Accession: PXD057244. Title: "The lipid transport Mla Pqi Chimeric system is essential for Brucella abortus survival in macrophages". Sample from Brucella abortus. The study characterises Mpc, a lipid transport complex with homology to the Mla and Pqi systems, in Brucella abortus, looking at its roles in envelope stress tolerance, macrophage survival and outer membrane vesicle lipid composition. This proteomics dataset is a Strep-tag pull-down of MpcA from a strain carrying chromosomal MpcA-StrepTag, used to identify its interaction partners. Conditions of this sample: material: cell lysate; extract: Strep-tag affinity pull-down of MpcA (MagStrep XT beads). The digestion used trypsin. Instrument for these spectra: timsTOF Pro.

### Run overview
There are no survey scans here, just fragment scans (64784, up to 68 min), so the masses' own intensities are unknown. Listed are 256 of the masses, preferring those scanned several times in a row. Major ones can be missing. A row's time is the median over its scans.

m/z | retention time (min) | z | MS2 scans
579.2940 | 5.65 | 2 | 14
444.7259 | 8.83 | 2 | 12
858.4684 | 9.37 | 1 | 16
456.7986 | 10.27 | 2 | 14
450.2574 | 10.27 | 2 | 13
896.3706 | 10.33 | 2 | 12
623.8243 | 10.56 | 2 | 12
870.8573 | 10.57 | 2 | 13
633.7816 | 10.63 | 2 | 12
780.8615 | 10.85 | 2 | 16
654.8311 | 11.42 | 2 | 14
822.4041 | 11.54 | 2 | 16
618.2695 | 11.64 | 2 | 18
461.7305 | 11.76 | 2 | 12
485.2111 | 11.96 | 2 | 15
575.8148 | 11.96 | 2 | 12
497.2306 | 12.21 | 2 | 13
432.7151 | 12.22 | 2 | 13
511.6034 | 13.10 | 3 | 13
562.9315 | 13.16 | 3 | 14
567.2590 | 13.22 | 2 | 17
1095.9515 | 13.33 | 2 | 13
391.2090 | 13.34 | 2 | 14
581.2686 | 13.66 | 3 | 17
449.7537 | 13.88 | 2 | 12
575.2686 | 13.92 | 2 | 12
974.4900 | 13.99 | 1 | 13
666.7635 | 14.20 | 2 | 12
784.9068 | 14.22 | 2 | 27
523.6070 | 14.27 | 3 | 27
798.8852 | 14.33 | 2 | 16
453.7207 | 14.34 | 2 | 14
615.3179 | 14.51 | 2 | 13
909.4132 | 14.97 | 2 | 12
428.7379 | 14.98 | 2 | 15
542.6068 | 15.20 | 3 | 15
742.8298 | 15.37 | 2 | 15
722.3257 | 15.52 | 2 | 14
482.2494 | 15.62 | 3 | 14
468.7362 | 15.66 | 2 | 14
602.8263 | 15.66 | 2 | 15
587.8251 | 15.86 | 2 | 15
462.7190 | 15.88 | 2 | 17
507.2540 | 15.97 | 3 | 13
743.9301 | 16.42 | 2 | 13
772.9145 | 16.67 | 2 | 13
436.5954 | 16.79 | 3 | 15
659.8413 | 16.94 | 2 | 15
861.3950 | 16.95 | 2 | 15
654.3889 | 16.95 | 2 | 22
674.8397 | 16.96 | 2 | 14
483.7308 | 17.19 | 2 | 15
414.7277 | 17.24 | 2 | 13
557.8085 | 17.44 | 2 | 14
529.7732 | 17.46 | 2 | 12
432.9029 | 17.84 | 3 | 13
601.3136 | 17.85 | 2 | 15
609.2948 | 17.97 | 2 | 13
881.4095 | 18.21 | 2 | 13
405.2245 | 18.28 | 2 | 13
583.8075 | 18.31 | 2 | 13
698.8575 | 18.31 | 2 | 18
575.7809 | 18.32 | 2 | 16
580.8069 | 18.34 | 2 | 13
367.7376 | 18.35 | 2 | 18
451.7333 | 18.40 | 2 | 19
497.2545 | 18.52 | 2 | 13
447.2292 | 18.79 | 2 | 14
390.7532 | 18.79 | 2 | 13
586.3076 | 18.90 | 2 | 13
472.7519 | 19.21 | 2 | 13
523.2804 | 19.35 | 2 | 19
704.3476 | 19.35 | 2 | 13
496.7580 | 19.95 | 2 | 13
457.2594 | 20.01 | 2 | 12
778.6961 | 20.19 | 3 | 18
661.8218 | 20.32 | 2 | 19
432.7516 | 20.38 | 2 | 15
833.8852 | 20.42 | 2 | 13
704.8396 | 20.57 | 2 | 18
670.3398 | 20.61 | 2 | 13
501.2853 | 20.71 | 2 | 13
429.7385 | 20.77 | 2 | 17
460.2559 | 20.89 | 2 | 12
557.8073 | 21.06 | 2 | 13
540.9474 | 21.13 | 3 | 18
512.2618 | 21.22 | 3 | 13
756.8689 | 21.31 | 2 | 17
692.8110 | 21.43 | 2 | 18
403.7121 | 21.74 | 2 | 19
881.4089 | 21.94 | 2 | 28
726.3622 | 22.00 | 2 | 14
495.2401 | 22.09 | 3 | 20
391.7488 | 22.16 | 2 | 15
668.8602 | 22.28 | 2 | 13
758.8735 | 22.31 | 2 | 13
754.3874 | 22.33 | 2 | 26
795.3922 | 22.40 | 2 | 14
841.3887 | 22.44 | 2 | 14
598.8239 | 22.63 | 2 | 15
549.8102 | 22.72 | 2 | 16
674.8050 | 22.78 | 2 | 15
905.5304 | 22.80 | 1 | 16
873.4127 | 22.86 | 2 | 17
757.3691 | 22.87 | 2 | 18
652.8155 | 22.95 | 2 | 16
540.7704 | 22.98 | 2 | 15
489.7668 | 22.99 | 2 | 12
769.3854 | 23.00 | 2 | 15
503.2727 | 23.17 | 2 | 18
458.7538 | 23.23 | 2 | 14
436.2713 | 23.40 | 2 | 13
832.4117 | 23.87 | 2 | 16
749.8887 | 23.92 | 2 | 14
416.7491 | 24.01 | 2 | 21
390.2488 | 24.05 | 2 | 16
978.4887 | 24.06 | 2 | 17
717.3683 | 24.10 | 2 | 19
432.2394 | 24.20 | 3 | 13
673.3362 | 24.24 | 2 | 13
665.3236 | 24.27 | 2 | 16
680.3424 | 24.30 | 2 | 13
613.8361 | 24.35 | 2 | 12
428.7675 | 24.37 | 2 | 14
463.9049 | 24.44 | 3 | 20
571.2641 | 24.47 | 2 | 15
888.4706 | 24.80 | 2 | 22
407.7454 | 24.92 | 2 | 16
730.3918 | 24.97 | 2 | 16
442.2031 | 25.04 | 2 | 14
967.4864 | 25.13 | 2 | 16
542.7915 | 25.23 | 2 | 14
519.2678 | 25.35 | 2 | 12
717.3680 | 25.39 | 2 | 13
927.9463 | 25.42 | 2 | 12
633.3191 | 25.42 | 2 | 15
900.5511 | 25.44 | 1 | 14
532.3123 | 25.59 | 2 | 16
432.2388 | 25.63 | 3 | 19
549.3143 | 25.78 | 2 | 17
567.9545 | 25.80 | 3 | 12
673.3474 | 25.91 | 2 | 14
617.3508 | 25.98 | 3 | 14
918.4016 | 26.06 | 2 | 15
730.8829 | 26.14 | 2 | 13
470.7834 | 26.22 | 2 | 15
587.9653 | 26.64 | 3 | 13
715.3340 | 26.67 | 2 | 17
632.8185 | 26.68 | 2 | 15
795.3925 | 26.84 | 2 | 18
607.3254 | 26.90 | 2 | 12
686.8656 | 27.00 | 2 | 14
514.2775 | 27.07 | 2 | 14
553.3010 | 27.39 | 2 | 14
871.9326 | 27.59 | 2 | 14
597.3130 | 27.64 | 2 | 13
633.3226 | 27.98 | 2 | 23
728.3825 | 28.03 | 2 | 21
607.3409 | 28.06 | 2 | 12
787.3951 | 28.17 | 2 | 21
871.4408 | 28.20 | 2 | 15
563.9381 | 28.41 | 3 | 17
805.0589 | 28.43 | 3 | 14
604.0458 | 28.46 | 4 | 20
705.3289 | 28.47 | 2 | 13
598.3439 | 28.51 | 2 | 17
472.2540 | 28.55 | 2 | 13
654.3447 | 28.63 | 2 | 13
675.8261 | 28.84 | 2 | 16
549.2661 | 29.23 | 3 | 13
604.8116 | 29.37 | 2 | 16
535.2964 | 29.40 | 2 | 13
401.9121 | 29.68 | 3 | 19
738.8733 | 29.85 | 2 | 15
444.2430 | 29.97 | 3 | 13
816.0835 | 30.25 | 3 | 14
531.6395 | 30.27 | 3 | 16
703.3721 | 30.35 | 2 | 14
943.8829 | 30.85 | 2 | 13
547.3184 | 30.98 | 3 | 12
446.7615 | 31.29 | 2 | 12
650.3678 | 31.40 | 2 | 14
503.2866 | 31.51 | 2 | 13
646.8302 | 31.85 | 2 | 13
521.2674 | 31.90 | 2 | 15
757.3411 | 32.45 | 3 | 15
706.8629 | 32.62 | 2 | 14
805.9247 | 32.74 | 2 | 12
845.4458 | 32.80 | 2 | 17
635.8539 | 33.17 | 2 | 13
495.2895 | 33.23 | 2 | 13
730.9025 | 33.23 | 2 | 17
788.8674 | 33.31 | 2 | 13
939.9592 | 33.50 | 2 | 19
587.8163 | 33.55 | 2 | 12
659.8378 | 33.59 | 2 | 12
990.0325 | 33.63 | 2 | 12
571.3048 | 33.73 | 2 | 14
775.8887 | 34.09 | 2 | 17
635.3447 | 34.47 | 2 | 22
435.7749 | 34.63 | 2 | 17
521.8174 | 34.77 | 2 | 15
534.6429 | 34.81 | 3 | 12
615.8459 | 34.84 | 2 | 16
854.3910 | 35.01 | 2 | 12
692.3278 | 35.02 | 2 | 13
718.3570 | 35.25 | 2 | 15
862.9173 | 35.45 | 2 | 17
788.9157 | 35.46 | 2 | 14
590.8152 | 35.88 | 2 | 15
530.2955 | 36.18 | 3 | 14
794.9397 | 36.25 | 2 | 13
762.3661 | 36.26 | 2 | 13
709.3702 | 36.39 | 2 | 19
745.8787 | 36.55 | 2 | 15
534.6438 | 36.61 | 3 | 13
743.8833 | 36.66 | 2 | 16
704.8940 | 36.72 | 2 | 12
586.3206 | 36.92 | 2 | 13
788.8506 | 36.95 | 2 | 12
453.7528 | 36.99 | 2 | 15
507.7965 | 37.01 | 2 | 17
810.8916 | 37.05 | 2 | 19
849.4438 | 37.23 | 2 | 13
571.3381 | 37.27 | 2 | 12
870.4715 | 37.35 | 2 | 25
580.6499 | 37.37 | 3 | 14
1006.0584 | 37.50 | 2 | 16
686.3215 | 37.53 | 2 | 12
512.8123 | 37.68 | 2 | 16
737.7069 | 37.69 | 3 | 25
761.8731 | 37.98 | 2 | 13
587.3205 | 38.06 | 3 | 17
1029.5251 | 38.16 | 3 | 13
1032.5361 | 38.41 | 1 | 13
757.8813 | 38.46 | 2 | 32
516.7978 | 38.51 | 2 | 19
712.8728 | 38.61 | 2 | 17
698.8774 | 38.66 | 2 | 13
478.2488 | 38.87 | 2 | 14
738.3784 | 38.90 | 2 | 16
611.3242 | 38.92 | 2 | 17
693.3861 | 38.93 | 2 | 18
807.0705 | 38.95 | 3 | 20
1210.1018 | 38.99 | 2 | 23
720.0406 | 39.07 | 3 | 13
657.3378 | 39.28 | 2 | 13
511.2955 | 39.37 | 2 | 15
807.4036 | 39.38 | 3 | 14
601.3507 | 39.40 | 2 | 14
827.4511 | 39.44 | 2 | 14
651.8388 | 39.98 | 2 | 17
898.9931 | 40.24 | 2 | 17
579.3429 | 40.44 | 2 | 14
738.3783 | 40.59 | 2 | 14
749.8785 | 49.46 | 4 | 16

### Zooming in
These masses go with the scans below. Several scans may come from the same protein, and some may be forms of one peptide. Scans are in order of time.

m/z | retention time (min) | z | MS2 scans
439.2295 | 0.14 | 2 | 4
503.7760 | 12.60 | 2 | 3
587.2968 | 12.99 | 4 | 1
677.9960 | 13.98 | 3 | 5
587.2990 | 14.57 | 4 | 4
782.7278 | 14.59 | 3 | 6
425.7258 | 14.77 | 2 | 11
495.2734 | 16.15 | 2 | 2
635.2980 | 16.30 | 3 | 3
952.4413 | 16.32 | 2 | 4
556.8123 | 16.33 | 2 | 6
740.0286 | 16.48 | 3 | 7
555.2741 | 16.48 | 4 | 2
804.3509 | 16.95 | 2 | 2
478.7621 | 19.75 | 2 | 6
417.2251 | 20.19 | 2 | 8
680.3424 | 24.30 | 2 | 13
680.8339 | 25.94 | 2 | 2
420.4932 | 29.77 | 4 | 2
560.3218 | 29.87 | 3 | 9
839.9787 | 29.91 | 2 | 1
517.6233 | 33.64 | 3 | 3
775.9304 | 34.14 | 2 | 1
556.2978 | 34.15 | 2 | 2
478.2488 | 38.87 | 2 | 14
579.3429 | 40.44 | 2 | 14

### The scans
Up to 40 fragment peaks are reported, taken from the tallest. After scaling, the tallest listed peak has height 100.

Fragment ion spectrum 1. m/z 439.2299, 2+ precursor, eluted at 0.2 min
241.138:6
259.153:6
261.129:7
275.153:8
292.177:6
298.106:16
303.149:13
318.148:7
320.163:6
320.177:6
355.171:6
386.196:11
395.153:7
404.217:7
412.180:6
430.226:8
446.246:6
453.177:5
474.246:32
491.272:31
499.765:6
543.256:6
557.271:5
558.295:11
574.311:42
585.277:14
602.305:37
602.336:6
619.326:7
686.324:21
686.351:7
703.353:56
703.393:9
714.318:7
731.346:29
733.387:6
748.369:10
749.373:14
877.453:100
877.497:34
Ions assigned: 877.453 is precursor, 703.353 is y6-H2O, 574.311 is a5, 602.305 is b5, 474.246 is b4, 731.346 is b6, 585.277 is b5-NH3, 303.149 is b2-NH3, 386.196 is y3-H2O, 558.295 is y5, 430.226 is precursor-H2O++, 404.217 is y3, 318.148 is internal YPG, 714.318 is b6-NH3, 320.177 is b2, 292.177 is a2
Top hit: RYPGQEK (confidence 90%)

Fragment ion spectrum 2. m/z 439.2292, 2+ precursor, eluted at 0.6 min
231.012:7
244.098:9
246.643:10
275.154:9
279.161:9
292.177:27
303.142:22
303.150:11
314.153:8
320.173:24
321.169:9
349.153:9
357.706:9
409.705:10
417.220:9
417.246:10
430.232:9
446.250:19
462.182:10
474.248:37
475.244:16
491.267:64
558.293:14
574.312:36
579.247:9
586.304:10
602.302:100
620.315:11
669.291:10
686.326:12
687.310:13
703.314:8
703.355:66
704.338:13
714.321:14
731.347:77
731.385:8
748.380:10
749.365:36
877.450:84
The same precursor as scan 1 and at about the same time. Recurring here: that scan's b2, b4, b5, b6 and y5.
Ions assigned: 602.302 is b5, 877.450 is precursor, 731.347 is b6, 703.355 is a6, 474.248 is b4, 574.312 is a5, 292.177 is a2, 320.173 is b2, 303.142 is b2-NH3, 446.250 is a4, 714.321 is b6-NH3, 558.293 is y5, 704.338 is y6-NH3, 417.220 is b3, 430.232 is precursor-H2O++
Top hit: RYPGQEK (confidence 95%)

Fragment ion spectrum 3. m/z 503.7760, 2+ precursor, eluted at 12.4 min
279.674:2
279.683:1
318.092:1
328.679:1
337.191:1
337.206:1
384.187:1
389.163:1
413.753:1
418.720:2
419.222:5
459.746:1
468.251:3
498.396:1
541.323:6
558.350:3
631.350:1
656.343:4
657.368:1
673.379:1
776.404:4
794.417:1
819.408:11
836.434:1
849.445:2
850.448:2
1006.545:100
Ions assigned: 1006.545 is precursor, 819.408 is y6-NH3, 541.323 is y4-NH3, 656.343 is y5-NH3, 468.251 is y7++, 558.350 is y4, 279.674 is y4++, 418.720 is y6++, 673.379 is y5, 337.191 is y5++, 836.434 is y6, 459.746 is y7-NH3++, 328.679 is y5-NH3++
Top hit: AVYDQVRR (confidence 99%)

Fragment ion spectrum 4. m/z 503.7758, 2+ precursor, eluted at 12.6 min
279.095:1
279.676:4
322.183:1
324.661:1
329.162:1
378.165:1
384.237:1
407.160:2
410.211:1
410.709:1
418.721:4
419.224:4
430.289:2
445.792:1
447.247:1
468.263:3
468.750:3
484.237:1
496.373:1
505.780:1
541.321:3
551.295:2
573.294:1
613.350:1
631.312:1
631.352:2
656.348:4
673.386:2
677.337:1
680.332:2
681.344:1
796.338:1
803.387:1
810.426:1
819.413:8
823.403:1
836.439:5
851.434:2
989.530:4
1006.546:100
Same precursor as scan 3 and at about the same time. Shared peaks include scan 3's y4++, y5, y6 and y6++.
Ions assigned: 1006.546 is precursor, 819.413 is y6-NH3, 836.439 is y6, 279.676 is y4++, 418.721 is y6++, 656.348 is y5-NH3, 541.321 is y4-NH3, 468.263 is y7++, 430.289 is y3, 673.386 is y5, 410.211 is y6-NH3++
Top hit: AVYDQVRR (confidence 99%)

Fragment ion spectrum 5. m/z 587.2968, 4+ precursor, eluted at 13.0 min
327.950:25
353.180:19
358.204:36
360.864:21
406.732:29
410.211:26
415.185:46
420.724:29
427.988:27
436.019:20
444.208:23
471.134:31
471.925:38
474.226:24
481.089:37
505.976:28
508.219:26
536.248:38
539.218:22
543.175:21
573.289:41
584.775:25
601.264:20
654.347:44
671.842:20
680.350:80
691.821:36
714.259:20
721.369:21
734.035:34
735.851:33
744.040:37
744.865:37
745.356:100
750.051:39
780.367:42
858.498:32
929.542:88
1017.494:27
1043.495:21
Ions assigned: 929.542 is y9, 680.350 is y13++, 780.367 is y15++, 573.289 is b5, 744.865 is y14++, 734.035 is b21+++, 735.851 is y14-H2O++, 858.498 is y8, 420.724 is b8-H2O++
Top hit: VSKEELTAEDEDAASEAKPAKK (confidence 90%)

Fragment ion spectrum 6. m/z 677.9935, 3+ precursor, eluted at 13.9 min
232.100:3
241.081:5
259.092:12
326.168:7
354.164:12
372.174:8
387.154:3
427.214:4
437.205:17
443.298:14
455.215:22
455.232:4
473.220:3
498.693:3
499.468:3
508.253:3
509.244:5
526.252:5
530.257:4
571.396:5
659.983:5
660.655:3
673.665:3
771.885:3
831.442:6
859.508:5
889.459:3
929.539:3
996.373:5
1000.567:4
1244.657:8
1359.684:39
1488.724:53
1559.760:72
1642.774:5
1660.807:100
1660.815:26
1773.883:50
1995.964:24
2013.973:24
Ions assigned: 1660.807 is y16, 1559.760 is y15, 1488.724 is y14, 1773.883 is y17, 1359.684 is y13, 455.215 is b4-H2O, 443.298 is y4, 354.164 is b3-H2O, 259.092 is b2, 1244.657 is y12, 372.174 is b3, 1642.774 is y16-H2O, 241.081 is b2-H2O, 571.396 is y5, 526.252 is b5-H2O, 1000.567 is y10, 929.539 is y9, 473.220 is b4, 387.154 is internal EDAA
Top hit: EELTAEDEDAASEAKPAKK (confidence 99%)

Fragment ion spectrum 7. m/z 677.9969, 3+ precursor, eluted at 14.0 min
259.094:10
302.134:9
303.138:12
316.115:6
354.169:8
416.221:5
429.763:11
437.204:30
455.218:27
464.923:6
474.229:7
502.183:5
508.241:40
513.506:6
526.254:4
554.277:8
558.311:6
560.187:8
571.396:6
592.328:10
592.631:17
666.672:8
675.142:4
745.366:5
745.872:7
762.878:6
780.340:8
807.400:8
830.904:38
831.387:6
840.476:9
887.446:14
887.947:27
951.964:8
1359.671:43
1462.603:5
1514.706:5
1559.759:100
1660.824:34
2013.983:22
The same precursor as scan 6 and at about the same time. Recurring here: that scan's b2, y5, y13, y15 and y16.
Ions assigned: 1559.759 is y15, 1359.671 is y13, 830.904 is y16++, 1660.824 is y16, 455.218 is b4-H2O, 887.947 is y17++ isotope, 887.446 is y17++, 429.763 is y8++, 259.094 is b2, 302.134 is internal TAE, 554.277 is y16+++, 354.169 is b3-H2O, 951.964 is y18++, 558.311 is y11++, 571.396 is y5, 316.115 is internal AED, 526.254 is b5-H2O
Top hit: EELTAEDEDAASEAKPAKK (confidence 90%)

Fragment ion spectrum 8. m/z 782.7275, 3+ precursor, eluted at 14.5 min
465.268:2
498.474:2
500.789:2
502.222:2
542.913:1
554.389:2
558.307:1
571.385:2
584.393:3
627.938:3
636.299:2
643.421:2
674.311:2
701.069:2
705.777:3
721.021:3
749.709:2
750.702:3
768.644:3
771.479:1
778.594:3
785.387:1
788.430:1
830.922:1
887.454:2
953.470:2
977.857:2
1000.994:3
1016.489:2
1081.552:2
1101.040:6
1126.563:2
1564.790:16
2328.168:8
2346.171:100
Against scan 7, the neutral mass is about 314.19 Da heavier. Recurring here: scan 7's y5, y11++ and y17++.
Ions assigned: 2346.171 is precursor, 500.789 is y10++, 749.709 is y21+++, 571.385 is y5, 465.268 is y9++, 887.454 is y17++, 1016.489 is y19++, 558.307 is y11++, 771.479 is y7
Top hit: VSKEELTAEDEDAASEAKPAKK (confidence 90%)

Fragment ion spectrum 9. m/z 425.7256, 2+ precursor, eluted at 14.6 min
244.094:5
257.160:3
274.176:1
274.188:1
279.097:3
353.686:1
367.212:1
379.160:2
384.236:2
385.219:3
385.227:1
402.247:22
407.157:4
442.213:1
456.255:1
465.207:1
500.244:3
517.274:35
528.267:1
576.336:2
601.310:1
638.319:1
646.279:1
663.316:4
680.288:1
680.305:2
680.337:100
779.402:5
Compared with scan 4, this peptide measures about 156.10 Da lighter. Shifted by that mass: scan 4's y3 to 274.188 (y2 here), y5 to 517.274 (y4 here), y6 to 680.337 (y5 here).
Ions assigned: 680.337 is y5, 517.274 is y4, 402.247 is y3, 779.402 is y6, 244.094 is internal DQ, 663.316 is y5-NH3, 407.157 is internal YDQ, 279.097 is internal YD, 500.244 is y4-NH3, 257.160 is y2-NH3, 385.219 is y3-NH3, 384.236 is y3-H2O, 274.188 is y2
Top hit: AVYDQVR (confidence 99%)

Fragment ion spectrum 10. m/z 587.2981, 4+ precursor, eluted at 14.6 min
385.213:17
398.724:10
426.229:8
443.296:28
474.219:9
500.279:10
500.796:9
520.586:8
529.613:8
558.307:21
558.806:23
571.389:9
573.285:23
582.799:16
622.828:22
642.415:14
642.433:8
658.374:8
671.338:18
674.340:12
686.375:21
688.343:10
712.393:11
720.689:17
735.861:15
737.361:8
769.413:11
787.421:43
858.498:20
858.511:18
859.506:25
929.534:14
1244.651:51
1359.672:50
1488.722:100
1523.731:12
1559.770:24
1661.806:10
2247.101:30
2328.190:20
Same neutral mass as scan 8, at another charge and at about the same time. The peaks in common include scan 8's y5, y10++ and y11++.
Ions assigned: 1488.722 is y14, 1244.651 is y12, 1359.672 is y13, 787.421 is b7, 2247.101 is y21, 443.296 is y4, 1559.770 is y15, 558.806 is y11++ isotope, 573.285 is b5, 622.828 is y12++, 686.375 is b6, 558.307 is y11++, 671.338 is y13-H2O++, 858.511 is y8, 720.689 is y20+++, 385.213 is b7-H2O++, 582.799 is precursor-H2O++++, 735.861 is y14-H2O++, 929.534 is y9, 769.413 is b7-H2O, 500.796 is y10++, 571.389 is y5, 474.219 is internal SKEE, 520.586 is y15+++, 658.374 is a6, 642.433 is y6, 426.229 is b4-H2O
Top hit: VSKEELTAEDEDAASEAKPAKK (confidence 99%)

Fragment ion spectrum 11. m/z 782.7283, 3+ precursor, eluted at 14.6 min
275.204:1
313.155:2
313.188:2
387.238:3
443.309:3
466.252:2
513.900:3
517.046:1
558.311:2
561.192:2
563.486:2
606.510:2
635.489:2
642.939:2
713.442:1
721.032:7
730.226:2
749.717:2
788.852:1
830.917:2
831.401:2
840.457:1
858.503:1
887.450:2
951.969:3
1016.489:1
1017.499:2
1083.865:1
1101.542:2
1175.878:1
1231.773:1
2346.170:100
The same precursor as scan 8 and at about the same time. Shared peaks include scan 8's y11++, y17++ and y19++.
Ions assigned: 2346.170 is precursor, 951.969 is y18++, 558.311 is y11++, 887.450 is y17++, 830.917 is y16++, 1016.489 is y19++, 858.503 is y8, 275.204 is y2, 840.457 is b8-H2O
Top hit: VSKEELTAEDEDAASEAKPAKK (confidence 90%)

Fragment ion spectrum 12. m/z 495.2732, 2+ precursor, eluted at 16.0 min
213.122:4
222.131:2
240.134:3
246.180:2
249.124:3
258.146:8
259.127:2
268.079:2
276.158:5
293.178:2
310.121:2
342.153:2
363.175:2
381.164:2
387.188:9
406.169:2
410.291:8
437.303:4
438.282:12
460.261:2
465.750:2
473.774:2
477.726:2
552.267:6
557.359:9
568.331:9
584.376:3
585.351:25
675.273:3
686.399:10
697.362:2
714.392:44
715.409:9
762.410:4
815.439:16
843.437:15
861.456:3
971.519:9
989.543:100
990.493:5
Ions assigned: 989.543 is precursor, 714.392 is b6, 585.351 is b5, 815.439 is y7-H2O, 843.437 is b7, 438.282 is b4, 686.399 is a6, 557.359 is a5, 387.188 is y3-H2O, 568.331 is b5-NH3, 258.146 is y2-H2O, 410.291 is a4, 552.267 is y4, 276.158 is y2, 762.410 is y6, 697.362 is b6-NH3, 259.127 is y2-NH3, 293.178 is b5++
Top hit: RAPIFEEK (confidence 98%)

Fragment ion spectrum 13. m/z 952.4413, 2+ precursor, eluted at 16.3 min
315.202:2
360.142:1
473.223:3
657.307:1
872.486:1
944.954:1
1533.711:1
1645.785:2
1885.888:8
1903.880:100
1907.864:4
Compared with scan 6, the neutral mass is about 128.09 Da lighter. The peaks in common include that scan's b4. Shifted by that mass: that scan's y4 to 315.202 (y3 here), y10 to 872.486 (y9 here), y17 to 1645.785 (y16 here).
Ions assigned: 1903.880 is precursor, 473.223 is b4, 1645.785 is y16, 315.202 is y3, 872.486 is y9
Top hit: EELTAEDEDAASEAKPAK (confidence 60%)

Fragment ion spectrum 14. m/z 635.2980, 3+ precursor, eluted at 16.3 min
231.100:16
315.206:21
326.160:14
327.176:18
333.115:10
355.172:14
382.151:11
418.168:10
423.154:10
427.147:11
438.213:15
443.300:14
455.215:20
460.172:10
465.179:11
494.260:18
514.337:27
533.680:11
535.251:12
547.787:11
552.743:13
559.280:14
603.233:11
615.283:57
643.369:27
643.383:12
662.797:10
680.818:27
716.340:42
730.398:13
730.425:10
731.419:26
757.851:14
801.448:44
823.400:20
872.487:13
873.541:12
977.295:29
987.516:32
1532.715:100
Relative to scan 6, this peptide measures about 128.09 Da lighter. Moved by the same mass: scan 6's y4 to 315.206 (y3 here), y5 to 443.300 (y4 here), y9 to 801.448 (y8 here), y10 to 872.487 (y9 here), y16 to 1532.715 (y15 here).
Ions assigned: 1532.715 is y15, 801.448 is y8, 716.340 is y14++, 987.516 is y10, 514.337 is y5, 680.818 is y13++, 315.206 is y3, 455.215 is b4-H2O, 823.400 is y16++, 494.260 is y10++, 231.100 is a2, 443.300 is y4, 757.851 is y15-H2O++, 872.487 is y9, 643.383 is y6
Top hit: EELTAEDEDAASEAKPAK (confidence 99%)

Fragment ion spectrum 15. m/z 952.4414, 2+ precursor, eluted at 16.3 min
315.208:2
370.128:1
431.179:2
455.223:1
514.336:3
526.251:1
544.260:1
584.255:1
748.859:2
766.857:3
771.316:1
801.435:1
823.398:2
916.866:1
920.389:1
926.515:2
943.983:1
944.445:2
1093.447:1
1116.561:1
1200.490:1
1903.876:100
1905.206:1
Same neutral mass as scan 14, at another charge and at about the same time. Shared peaks include that scan's y3, y5, y8 and y16++.
Ions assigned: 1903.876 is precursor, 766.857 is y15++, 514.336 is y5, 315.208 is y3, 823.398 is y16++, 801.435 is y8, 544.260 is b5, 526.251 is b5-H2O, 1116.561 is y11
Top hit: EELTAEDEDAASEAKPAK (confidence 90%)

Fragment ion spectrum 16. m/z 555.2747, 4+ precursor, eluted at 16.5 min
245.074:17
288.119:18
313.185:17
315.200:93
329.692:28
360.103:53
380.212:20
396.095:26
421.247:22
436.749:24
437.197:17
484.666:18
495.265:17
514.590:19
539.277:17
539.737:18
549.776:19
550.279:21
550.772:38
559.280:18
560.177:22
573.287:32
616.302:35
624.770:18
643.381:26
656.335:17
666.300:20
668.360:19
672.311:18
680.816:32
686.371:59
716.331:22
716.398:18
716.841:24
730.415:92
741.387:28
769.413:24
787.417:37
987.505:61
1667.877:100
Compared with scan 5, the neutral mass is about 128.09 Da lighter. Recurring here: scan 5's b5. Shifted by that mass, divided by the ion's charge: that scan's y8 to 730.415 (y7 here), y13++ to 616.302 (y12++ here), y14++ to 680.816 (y13++ here), y15++ to 716.331 (y14++ here).
Ions assigned: 315.200 is b3, 730.415 is y7, 987.505 is b9, 686.371 is b6, 360.103 is internal DED, 550.772 is precursor-H2O++++, 787.417 is b7, 616.302 is y12++, 680.816 is y13++, 573.287 is b5, 643.381 is y6, 769.413 is b7-H2O, 436.749 is y9++, 716.331 is y14++, 550.279 is y11-H2O++ isotope, 668.360 is b6-H2O, 549.776 is y11-H2O++, 288.119 is internal ASE, 672.311 is y13-NH3++, 313.185 is y6-H2O++
Top hit: VSKEELTAEDEDAASEAKPAK (confidence 90%)

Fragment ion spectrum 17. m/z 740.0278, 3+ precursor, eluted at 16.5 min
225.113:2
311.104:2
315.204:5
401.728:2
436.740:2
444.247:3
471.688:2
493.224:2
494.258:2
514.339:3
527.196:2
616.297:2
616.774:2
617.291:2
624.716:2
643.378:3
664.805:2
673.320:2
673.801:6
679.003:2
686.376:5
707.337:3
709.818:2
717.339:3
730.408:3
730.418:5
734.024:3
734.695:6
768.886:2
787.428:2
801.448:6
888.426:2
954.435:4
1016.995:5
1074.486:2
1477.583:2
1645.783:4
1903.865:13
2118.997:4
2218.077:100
Same neutral mass as scan 16, at another charge and at about the same time. Recurring here: that scan's b3, b6, b7, y6, y7 and y9++.
Ions assigned: 2218.077 is precursor, 1903.865 is b18, 673.801 is b12++, 801.448 is y8, 686.376 is b6, 315.204 is b3, 2118.997 is y20, 1645.783 is y16, 707.337 is y14-H2O++, 444.247 is b4, 734.024 is precursor-H2O+++, 514.339 is y5, 643.378 is y6, 730.408 is y7, 616.297 is b11++, 787.428 is b7, 436.740 is y9++, 664.805 is b12-H2O++, 494.258 is b9++
Top hit: VSKEELTAEDEDAASEAKPAK (confidence 99%)

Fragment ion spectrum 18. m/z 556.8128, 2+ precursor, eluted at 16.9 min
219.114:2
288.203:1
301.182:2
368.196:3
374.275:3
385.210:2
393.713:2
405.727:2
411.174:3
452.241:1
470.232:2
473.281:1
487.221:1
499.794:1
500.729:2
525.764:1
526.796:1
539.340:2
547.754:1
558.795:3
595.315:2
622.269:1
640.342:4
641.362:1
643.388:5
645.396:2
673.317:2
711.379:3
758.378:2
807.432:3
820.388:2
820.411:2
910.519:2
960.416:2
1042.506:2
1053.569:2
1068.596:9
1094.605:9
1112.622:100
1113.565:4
Ions assigned: 1112.622 is precursor, 643.388 is y6, 640.342 is b6, 711.379 is b7, 470.232 is b4, 473.281 is y4, 288.203 is y2
Top hit: RTPDAVANLR (confidence 90%)

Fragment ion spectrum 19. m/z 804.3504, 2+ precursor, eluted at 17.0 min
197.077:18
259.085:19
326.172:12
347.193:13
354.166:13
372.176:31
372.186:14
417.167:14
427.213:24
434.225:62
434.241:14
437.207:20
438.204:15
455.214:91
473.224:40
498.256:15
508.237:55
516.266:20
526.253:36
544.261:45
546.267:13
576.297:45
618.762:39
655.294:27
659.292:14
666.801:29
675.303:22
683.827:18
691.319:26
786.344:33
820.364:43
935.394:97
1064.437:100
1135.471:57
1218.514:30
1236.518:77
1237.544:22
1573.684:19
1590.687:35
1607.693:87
Compared with scan 15, this peptide measures about 296.18 Da lighter. The peaks in common include that scan's b5. Moved by the same mass, divided by the ion's charge: scan 15's y11 to 820.364 (y8 here), y15++ to 618.762 (y12++ here), y16++ to 675.303 (y13++ here).
Ions assigned: 1064.437 is y10, 935.394 is y9, 455.214 is b4-H2O, 1607.693 is precursor, 1236.518 is y12, 434.225 is y4, 1135.471 is y11, 544.261 is b5, 576.297 is y6, 820.364 is y8, 473.224 is b4, 618.762 is y12++, 526.253 is b5-H2O, 372.176 is b3, 1218.514 is y12-H2O, 666.801 is y13-NH3++, 655.294 is b6-H2O, 691.319 is y7, 675.303 is y13++, 516.266 is a5, 354.166 is b3-H2O, 347.193 is y3
Top hit: EELTAEDEDAASEAK (confidence 99%)

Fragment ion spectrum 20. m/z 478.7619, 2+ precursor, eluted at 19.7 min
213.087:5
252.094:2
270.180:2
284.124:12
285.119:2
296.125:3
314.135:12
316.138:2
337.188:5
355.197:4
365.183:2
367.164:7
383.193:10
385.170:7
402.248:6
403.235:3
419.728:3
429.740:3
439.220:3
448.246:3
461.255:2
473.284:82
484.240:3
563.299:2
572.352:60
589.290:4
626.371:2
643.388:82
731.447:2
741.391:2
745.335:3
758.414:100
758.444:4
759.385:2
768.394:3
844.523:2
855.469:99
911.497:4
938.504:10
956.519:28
Against scan 18, the neutral mass is about 156.10 Da lighter. The peaks in common include that scan's y4 and y6. Moved by the same mass: scan 18's b4 to 314.135 (b3 here), b6 to 484.240 (b5 here).
Ions assigned: 758.414 is y7, 855.469 is y8, 643.388 is y6, 473.284 is y4, 572.352 is y5, 956.519 is precursor, 314.135 is b3, 284.124 is internal PDA, 383.193 is internal PDAV, 385.170 is b4, 367.164 is b4-H2O, 402.248 is y3, 213.087 is internal PD, 296.125 is b3-H2O, 484.240 is b5, 419.728 is y8-NH3++, 741.391 is y7-NH3
Top hit: TPDAVANLR (confidence 99%)

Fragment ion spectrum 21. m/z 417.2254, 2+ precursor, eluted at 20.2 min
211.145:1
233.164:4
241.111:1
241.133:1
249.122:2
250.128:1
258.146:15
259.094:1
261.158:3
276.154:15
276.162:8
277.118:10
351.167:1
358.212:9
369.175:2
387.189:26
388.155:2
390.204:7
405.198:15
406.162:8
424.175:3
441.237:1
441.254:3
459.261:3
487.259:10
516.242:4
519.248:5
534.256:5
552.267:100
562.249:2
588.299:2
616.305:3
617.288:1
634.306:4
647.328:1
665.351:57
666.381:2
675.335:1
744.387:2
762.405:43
Against scan 12, the neutral mass is about 156.10 Da lighter. Shared peaks include that scan's y2, y4 and y6.
Ions assigned: 552.267 is y4, 665.351 is y5, 762.405 is y6, 387.189 is y3-H2O, 405.198 is y3, 258.146 is y2-H2O, 276.154 is y2, 277.118 is internal FE, 487.259 is internal PIFE, 358.212 is internal PIF, 406.162 is internal FEE, 390.204 is internal IFE, 519.248 is internal IFEE, 534.256 is y4-H2O, 233.164 is internal IF-CO, 261.158 is internal IF, 249.122 is internal FE-CO, 744.387 is y6-H2O, 259.094 is internal EE, 211.145 is internal PI
Top hit: APIFEEK (confidence 99%)

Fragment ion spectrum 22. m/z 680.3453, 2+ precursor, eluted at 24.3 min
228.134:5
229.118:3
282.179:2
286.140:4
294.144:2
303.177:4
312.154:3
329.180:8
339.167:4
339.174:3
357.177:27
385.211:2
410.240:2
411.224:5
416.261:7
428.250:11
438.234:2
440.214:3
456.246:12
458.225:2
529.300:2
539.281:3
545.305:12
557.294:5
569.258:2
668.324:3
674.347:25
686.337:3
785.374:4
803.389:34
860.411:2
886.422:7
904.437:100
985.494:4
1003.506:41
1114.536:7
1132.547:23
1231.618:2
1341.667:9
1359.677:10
Ions assigned: 904.437 is y7, 1003.506 is y8, 803.389 is y6, 357.177 is b4, 674.347 is y5, 1132.547 is y9, 456.246 is b5, 545.305 is y4, 428.250 is a5, 1359.677 is precursor, 329.180 is a4, 1114.536 is y9-H2O, 886.422 is y7-H2O, 416.261 is y3, 557.294 is b6, 228.134 is b3, 286.140 is internal GVE, 303.177 is y2, 985.494 is y8-H2O, 785.374 is y6-H2O, 339.167 is b4-H2O, 539.281 is b6-H2O, 229.118 is internal VE, 686.337 is b7, 668.324 is b7-H2O, 385.211 is internal GVEV, 438.234 is b5-H2O, 1231.618 is y10, 529.300 is a6
Top hit: AGVEVTEEELQR (confidence 99%)

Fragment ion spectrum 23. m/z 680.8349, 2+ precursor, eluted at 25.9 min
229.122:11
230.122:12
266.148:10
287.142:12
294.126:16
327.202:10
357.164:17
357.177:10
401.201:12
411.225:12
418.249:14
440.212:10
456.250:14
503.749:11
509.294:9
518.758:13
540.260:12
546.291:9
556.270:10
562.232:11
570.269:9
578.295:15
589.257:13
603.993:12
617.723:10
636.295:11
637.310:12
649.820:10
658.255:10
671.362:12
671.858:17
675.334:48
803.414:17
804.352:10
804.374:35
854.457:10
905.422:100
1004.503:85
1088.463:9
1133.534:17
Compared with scan 22, the neutral mass is about 0.98 Da heavier. Shared peaks include that scan's b4 and b5. Moved by the same mass: that scan's y4 to 546.291, y5 to 675.334, y6 to 804.374, y7 to 905.422, y8 to 1004.503.
Ions assigned: 905.422 is y7, 1004.503 is y8, 675.334 is y5, 804.374 is y6, 1133.534 is y9, 456.250 is b5, 357.177 is b4, 546.291 is y4
Top hit: AGVEVTEEELQ[Deamidated]R (confidence 95%)

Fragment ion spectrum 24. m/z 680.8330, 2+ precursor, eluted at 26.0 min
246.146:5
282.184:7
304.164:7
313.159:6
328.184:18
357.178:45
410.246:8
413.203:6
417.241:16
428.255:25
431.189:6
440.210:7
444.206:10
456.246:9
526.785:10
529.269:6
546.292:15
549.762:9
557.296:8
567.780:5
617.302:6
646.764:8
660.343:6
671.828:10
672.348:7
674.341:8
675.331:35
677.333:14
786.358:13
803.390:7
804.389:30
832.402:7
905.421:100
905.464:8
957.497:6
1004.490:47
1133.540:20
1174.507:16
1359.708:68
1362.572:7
The same precursor as scan 23 and at about the same time. Shared peaks include that scan's b4, b5, y4, y5, y6, y7, y8 and y9.
Ions assigned: 905.421 is y7, 1004.490 is y8, 357.178 is b4, 675.331 is y5, 804.389 is y6, 428.255 is a5, 1133.540 is y9, 417.241 is y3, 546.292 is y4, 786.358 is y6-H2O, 444.206 is y7-H2O++, 671.828 is precursor-H2O++, 456.246 is b5, 557.296 is b6, 304.164 is y2, 529.269 is y4-NH3
Top hit: AGVEVTEEELQ[Deamidated]R (confidence 99%)

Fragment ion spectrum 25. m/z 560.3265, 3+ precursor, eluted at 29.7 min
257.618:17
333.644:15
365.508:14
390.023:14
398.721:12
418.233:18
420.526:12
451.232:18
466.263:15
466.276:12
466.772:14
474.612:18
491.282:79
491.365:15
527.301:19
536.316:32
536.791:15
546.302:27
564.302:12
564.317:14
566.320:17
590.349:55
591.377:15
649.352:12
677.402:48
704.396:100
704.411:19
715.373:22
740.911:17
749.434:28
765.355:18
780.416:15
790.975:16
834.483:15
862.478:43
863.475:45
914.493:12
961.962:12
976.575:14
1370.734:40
Ions assigned: 704.396 is y6, 491.282 is y4, 590.349 is y5, 677.402 is b6, 863.475 is b8 isotope, 862.478 is b8, 536.316 is a5, 546.302 is b5-H2O, 527.301 is y14+++, 451.232 is b4, 740.911 is y13++, 536.791 is b10-NH3++, 834.483 is a8, 466.263 is y8++, 564.317 is b5, 914.493 is y8-NH3
Top hit: VVDHLLANINVTDKK (confidence 90%)

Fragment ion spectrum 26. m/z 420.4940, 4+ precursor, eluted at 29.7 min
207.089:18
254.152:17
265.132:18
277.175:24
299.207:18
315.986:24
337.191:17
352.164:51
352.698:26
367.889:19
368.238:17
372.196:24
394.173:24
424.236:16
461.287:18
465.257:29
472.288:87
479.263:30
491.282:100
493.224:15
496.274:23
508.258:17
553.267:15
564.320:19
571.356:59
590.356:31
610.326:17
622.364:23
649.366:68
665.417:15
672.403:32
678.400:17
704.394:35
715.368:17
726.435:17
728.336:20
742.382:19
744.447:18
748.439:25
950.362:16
Same neutral mass as scan 25, at another charge and at about the same time. Recurring here: that scan's b5, y4, y5 and y6.
Ions assigned: 491.282 is y4, 352.164 is internal VDH, 704.394 is y6, 590.356 is y5, 479.263 is internal DHLL, 352.698 is y6++, 748.439 is b7, 564.320 is b5
Top hit: VVDHLLANINVTDKK (confidence 90%)

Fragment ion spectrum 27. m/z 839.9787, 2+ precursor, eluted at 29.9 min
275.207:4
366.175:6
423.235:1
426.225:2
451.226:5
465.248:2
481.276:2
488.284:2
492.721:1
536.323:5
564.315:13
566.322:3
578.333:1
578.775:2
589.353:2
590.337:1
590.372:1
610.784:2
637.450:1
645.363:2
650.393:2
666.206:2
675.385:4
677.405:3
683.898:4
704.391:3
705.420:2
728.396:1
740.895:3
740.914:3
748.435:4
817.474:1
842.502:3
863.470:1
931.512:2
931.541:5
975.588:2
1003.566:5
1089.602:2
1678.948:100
Same neutral mass as scan 26, at another charge and at about the same time. Shared peaks include scan 26's b5, b7 and y6.
Ions assigned: 1678.948 is precursor, 564.315 is b5, 366.175 is internal DHL, 451.226 is b4, 275.207 is y2, 748.435 is b7, 704.391 is y6, 740.914 is y13++, 931.512 is y8, 645.363 is b12++, 1089.602 is b10, 465.248 is internal VDHL, 488.284 is b9++, 423.235 is a4, 817.474 is y7
Top hit: VVDHLLANINVTDKK (confidence 99%)

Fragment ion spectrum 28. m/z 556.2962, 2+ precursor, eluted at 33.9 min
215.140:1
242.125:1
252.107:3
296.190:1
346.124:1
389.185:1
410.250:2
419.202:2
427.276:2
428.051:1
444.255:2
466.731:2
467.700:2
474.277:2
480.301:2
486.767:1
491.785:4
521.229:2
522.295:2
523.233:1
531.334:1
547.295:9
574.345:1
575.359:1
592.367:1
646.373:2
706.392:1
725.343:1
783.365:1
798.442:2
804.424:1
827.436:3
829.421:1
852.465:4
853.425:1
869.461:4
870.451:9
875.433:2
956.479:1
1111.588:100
Ions assigned: 1111.588 is precursor, 547.295 is precursor-H2O++, 491.785 is y7++, 869.461 is y6, 521.229 is b4, 427.276 is y3-NH3, 706.392 is y5, 215.140 is a2, 296.190 is y4++, 574.345 is y4-NH3
Top hit: EIYDFLRR (confidence 75%)

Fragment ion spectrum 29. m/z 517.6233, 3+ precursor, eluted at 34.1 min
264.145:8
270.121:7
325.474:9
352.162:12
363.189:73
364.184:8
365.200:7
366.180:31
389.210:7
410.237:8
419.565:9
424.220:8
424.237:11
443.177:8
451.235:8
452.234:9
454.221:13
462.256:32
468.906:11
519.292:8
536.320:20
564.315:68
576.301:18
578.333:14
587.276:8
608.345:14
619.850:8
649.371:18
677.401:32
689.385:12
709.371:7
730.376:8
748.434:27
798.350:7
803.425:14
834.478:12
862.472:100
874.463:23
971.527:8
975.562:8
Relative to scan 27, this peptide measures about 128.09 Da lighter. Shared peaks include scan 27's b4, b5 and b7. Moved by the same mass: scan 27's y6 to 576.301 (y5 here), y7 to 689.385 (y6 here), y8 to 803.425 (y7 here).
Ions assigned: 862.472 is b8, 363.189 is y3, 564.315 is b5, 677.401 is b6, 462.256 is y4, 366.180 is internal DHL, 748.434 is b7, 874.463 is y8, 536.320 is a5, 576.301 is y5, 803.425 is y7, 352.162 is internal VDH, 689.385 is y6, 834.478 is a8, 451.235 is b4, 975.562 is b9
Top hit: VVDHLLANINVTDK (confidence 99%)

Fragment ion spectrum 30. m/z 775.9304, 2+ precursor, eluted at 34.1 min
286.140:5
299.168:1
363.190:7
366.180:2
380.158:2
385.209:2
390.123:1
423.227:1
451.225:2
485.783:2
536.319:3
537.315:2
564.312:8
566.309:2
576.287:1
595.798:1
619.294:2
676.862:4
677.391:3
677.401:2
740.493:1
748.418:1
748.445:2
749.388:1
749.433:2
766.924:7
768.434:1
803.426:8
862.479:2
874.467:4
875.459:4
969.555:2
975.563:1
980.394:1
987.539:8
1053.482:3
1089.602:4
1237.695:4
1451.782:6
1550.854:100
Same neutral mass as scan 29, at another charge and at about the same time. Shared peaks include that scan's b6, b7, b8, b9, y3, y5, y7 and y8.
Ions assigned: 1550.854 is precursor, 564.312 is b5, 987.539 is y9, 803.426 is y7, 363.190 is y3, 766.924 is precursor-H2O++, 1451.782 is y13, 1089.602 is b10, 676.862 is y12++, 874.467 is y8, 1237.695 is y11, 536.319 is a5, 862.479 is b8, 969.555 is y9-H2O, 451.225 is b4, 366.180 is internal DHL, 677.401 is b6, 748.445 is b7, 975.563 is b9, 576.287 is y5, 423.227 is b8-NH3++
Top hit: VVDHLLANINVTDK (confidence 99%)

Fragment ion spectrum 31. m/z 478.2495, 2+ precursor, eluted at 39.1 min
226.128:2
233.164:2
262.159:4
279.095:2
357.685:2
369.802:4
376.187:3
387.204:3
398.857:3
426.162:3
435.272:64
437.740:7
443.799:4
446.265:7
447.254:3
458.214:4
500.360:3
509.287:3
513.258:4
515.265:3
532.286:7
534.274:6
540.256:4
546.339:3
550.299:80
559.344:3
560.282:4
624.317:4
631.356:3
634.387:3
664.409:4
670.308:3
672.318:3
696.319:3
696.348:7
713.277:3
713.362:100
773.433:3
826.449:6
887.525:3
Ions assigned: 713.362 is y5, 550.299 is y4, 435.272 is y3, 532.286 is y4-H2O, 696.348 is y5-NH3, 826.449 is y6, 426.162 is internal YDF, 376.187 is internal DFL, 279.095 is internal YD
Top hit: EIYDFLR (confidence 99%)

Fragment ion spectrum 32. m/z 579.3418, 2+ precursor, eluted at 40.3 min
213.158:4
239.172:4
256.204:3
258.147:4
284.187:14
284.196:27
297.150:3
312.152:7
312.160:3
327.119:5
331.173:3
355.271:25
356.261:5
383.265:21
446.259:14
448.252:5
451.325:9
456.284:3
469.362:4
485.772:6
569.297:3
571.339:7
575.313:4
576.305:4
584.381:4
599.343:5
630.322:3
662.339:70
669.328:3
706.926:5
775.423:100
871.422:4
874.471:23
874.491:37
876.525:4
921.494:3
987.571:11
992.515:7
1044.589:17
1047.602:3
Ions assigned: 775.423 is y7, 662.339 is y6, 874.491 is y8, 284.196 is b3, 355.271 is a4, 383.265 is b4, 1044.589 is y10, 446.259 is y4, 987.571 is y9, 485.772 is y9-NH3++, 575.313 is y5, 258.147 is y2-H2O, 213.158 is internal LV, 256.204 is a3
Top hit: LGLVLSEIGEK (confidence 99%)

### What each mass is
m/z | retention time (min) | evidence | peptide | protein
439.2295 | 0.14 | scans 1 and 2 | RYPGQEK | tig
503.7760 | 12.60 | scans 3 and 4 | AVYDQVRR | tig
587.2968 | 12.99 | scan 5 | VSKEELTAEDEDAASEAKPAKK | tig
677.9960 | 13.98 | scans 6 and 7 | EELTAEDEDAASEAKPAKK | tig
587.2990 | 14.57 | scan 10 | VSKEELTAEDEDAASEAKPAKK | tig
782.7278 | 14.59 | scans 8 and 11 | VSKEELTAEDEDAASEAKPAKK | tig
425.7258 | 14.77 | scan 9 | AVYDQVR | tig
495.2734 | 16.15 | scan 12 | RAPIFEEK | tig
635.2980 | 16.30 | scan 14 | EELTAEDEDAASEAKPAK | tig
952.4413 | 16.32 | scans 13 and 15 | EELTAEDEDAASEAKPAK | tig
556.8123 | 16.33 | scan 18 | RTPDAVANLR | tig
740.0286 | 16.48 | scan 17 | VSKEELTAEDEDAASEAKPAK | tig
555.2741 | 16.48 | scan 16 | VSKEELTAEDEDAASEAKPAK | tig
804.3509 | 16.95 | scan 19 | EELTAEDEDAASEAK | tig
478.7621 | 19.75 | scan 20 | TPDAVANLR | tig
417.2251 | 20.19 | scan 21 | APIFEEK | tig
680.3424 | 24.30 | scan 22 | AGVEVTEEELQR | tig
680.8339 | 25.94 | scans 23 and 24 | AGVEVTEEELQ[Deamidated]R | tig
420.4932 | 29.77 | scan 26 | VVDHLLANINVTDKK | tig
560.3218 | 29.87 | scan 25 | VVDHLLANINVTDKK | tig
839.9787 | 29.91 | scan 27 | VVDHLLANINVTDKK | tig
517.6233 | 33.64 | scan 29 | VVDHLLANINVTDK | tig
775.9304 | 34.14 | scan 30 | VVDHLLANINVTDK | tig
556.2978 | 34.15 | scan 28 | EIYDFLRR (uncertain) | tig, if the peptide is right
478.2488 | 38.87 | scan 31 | EIYDFLR | tig
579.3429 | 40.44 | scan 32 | LGLVLSEIGEK | tig

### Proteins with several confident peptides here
- Scans 1, 2, 3, 4, 5, 6, 7, 8, 9, 10, 11, 12, 14, 15, 16, 17, 18, 19, 20, 21, 22, 23, 24, 25, 26, 27, 29, 30, 31 and 32: 17 peptides of Trigger factor (tig, Q57DK9). These scans cover residues 359-456 of its 471 residues. Scans 13 and 28 may belong here too.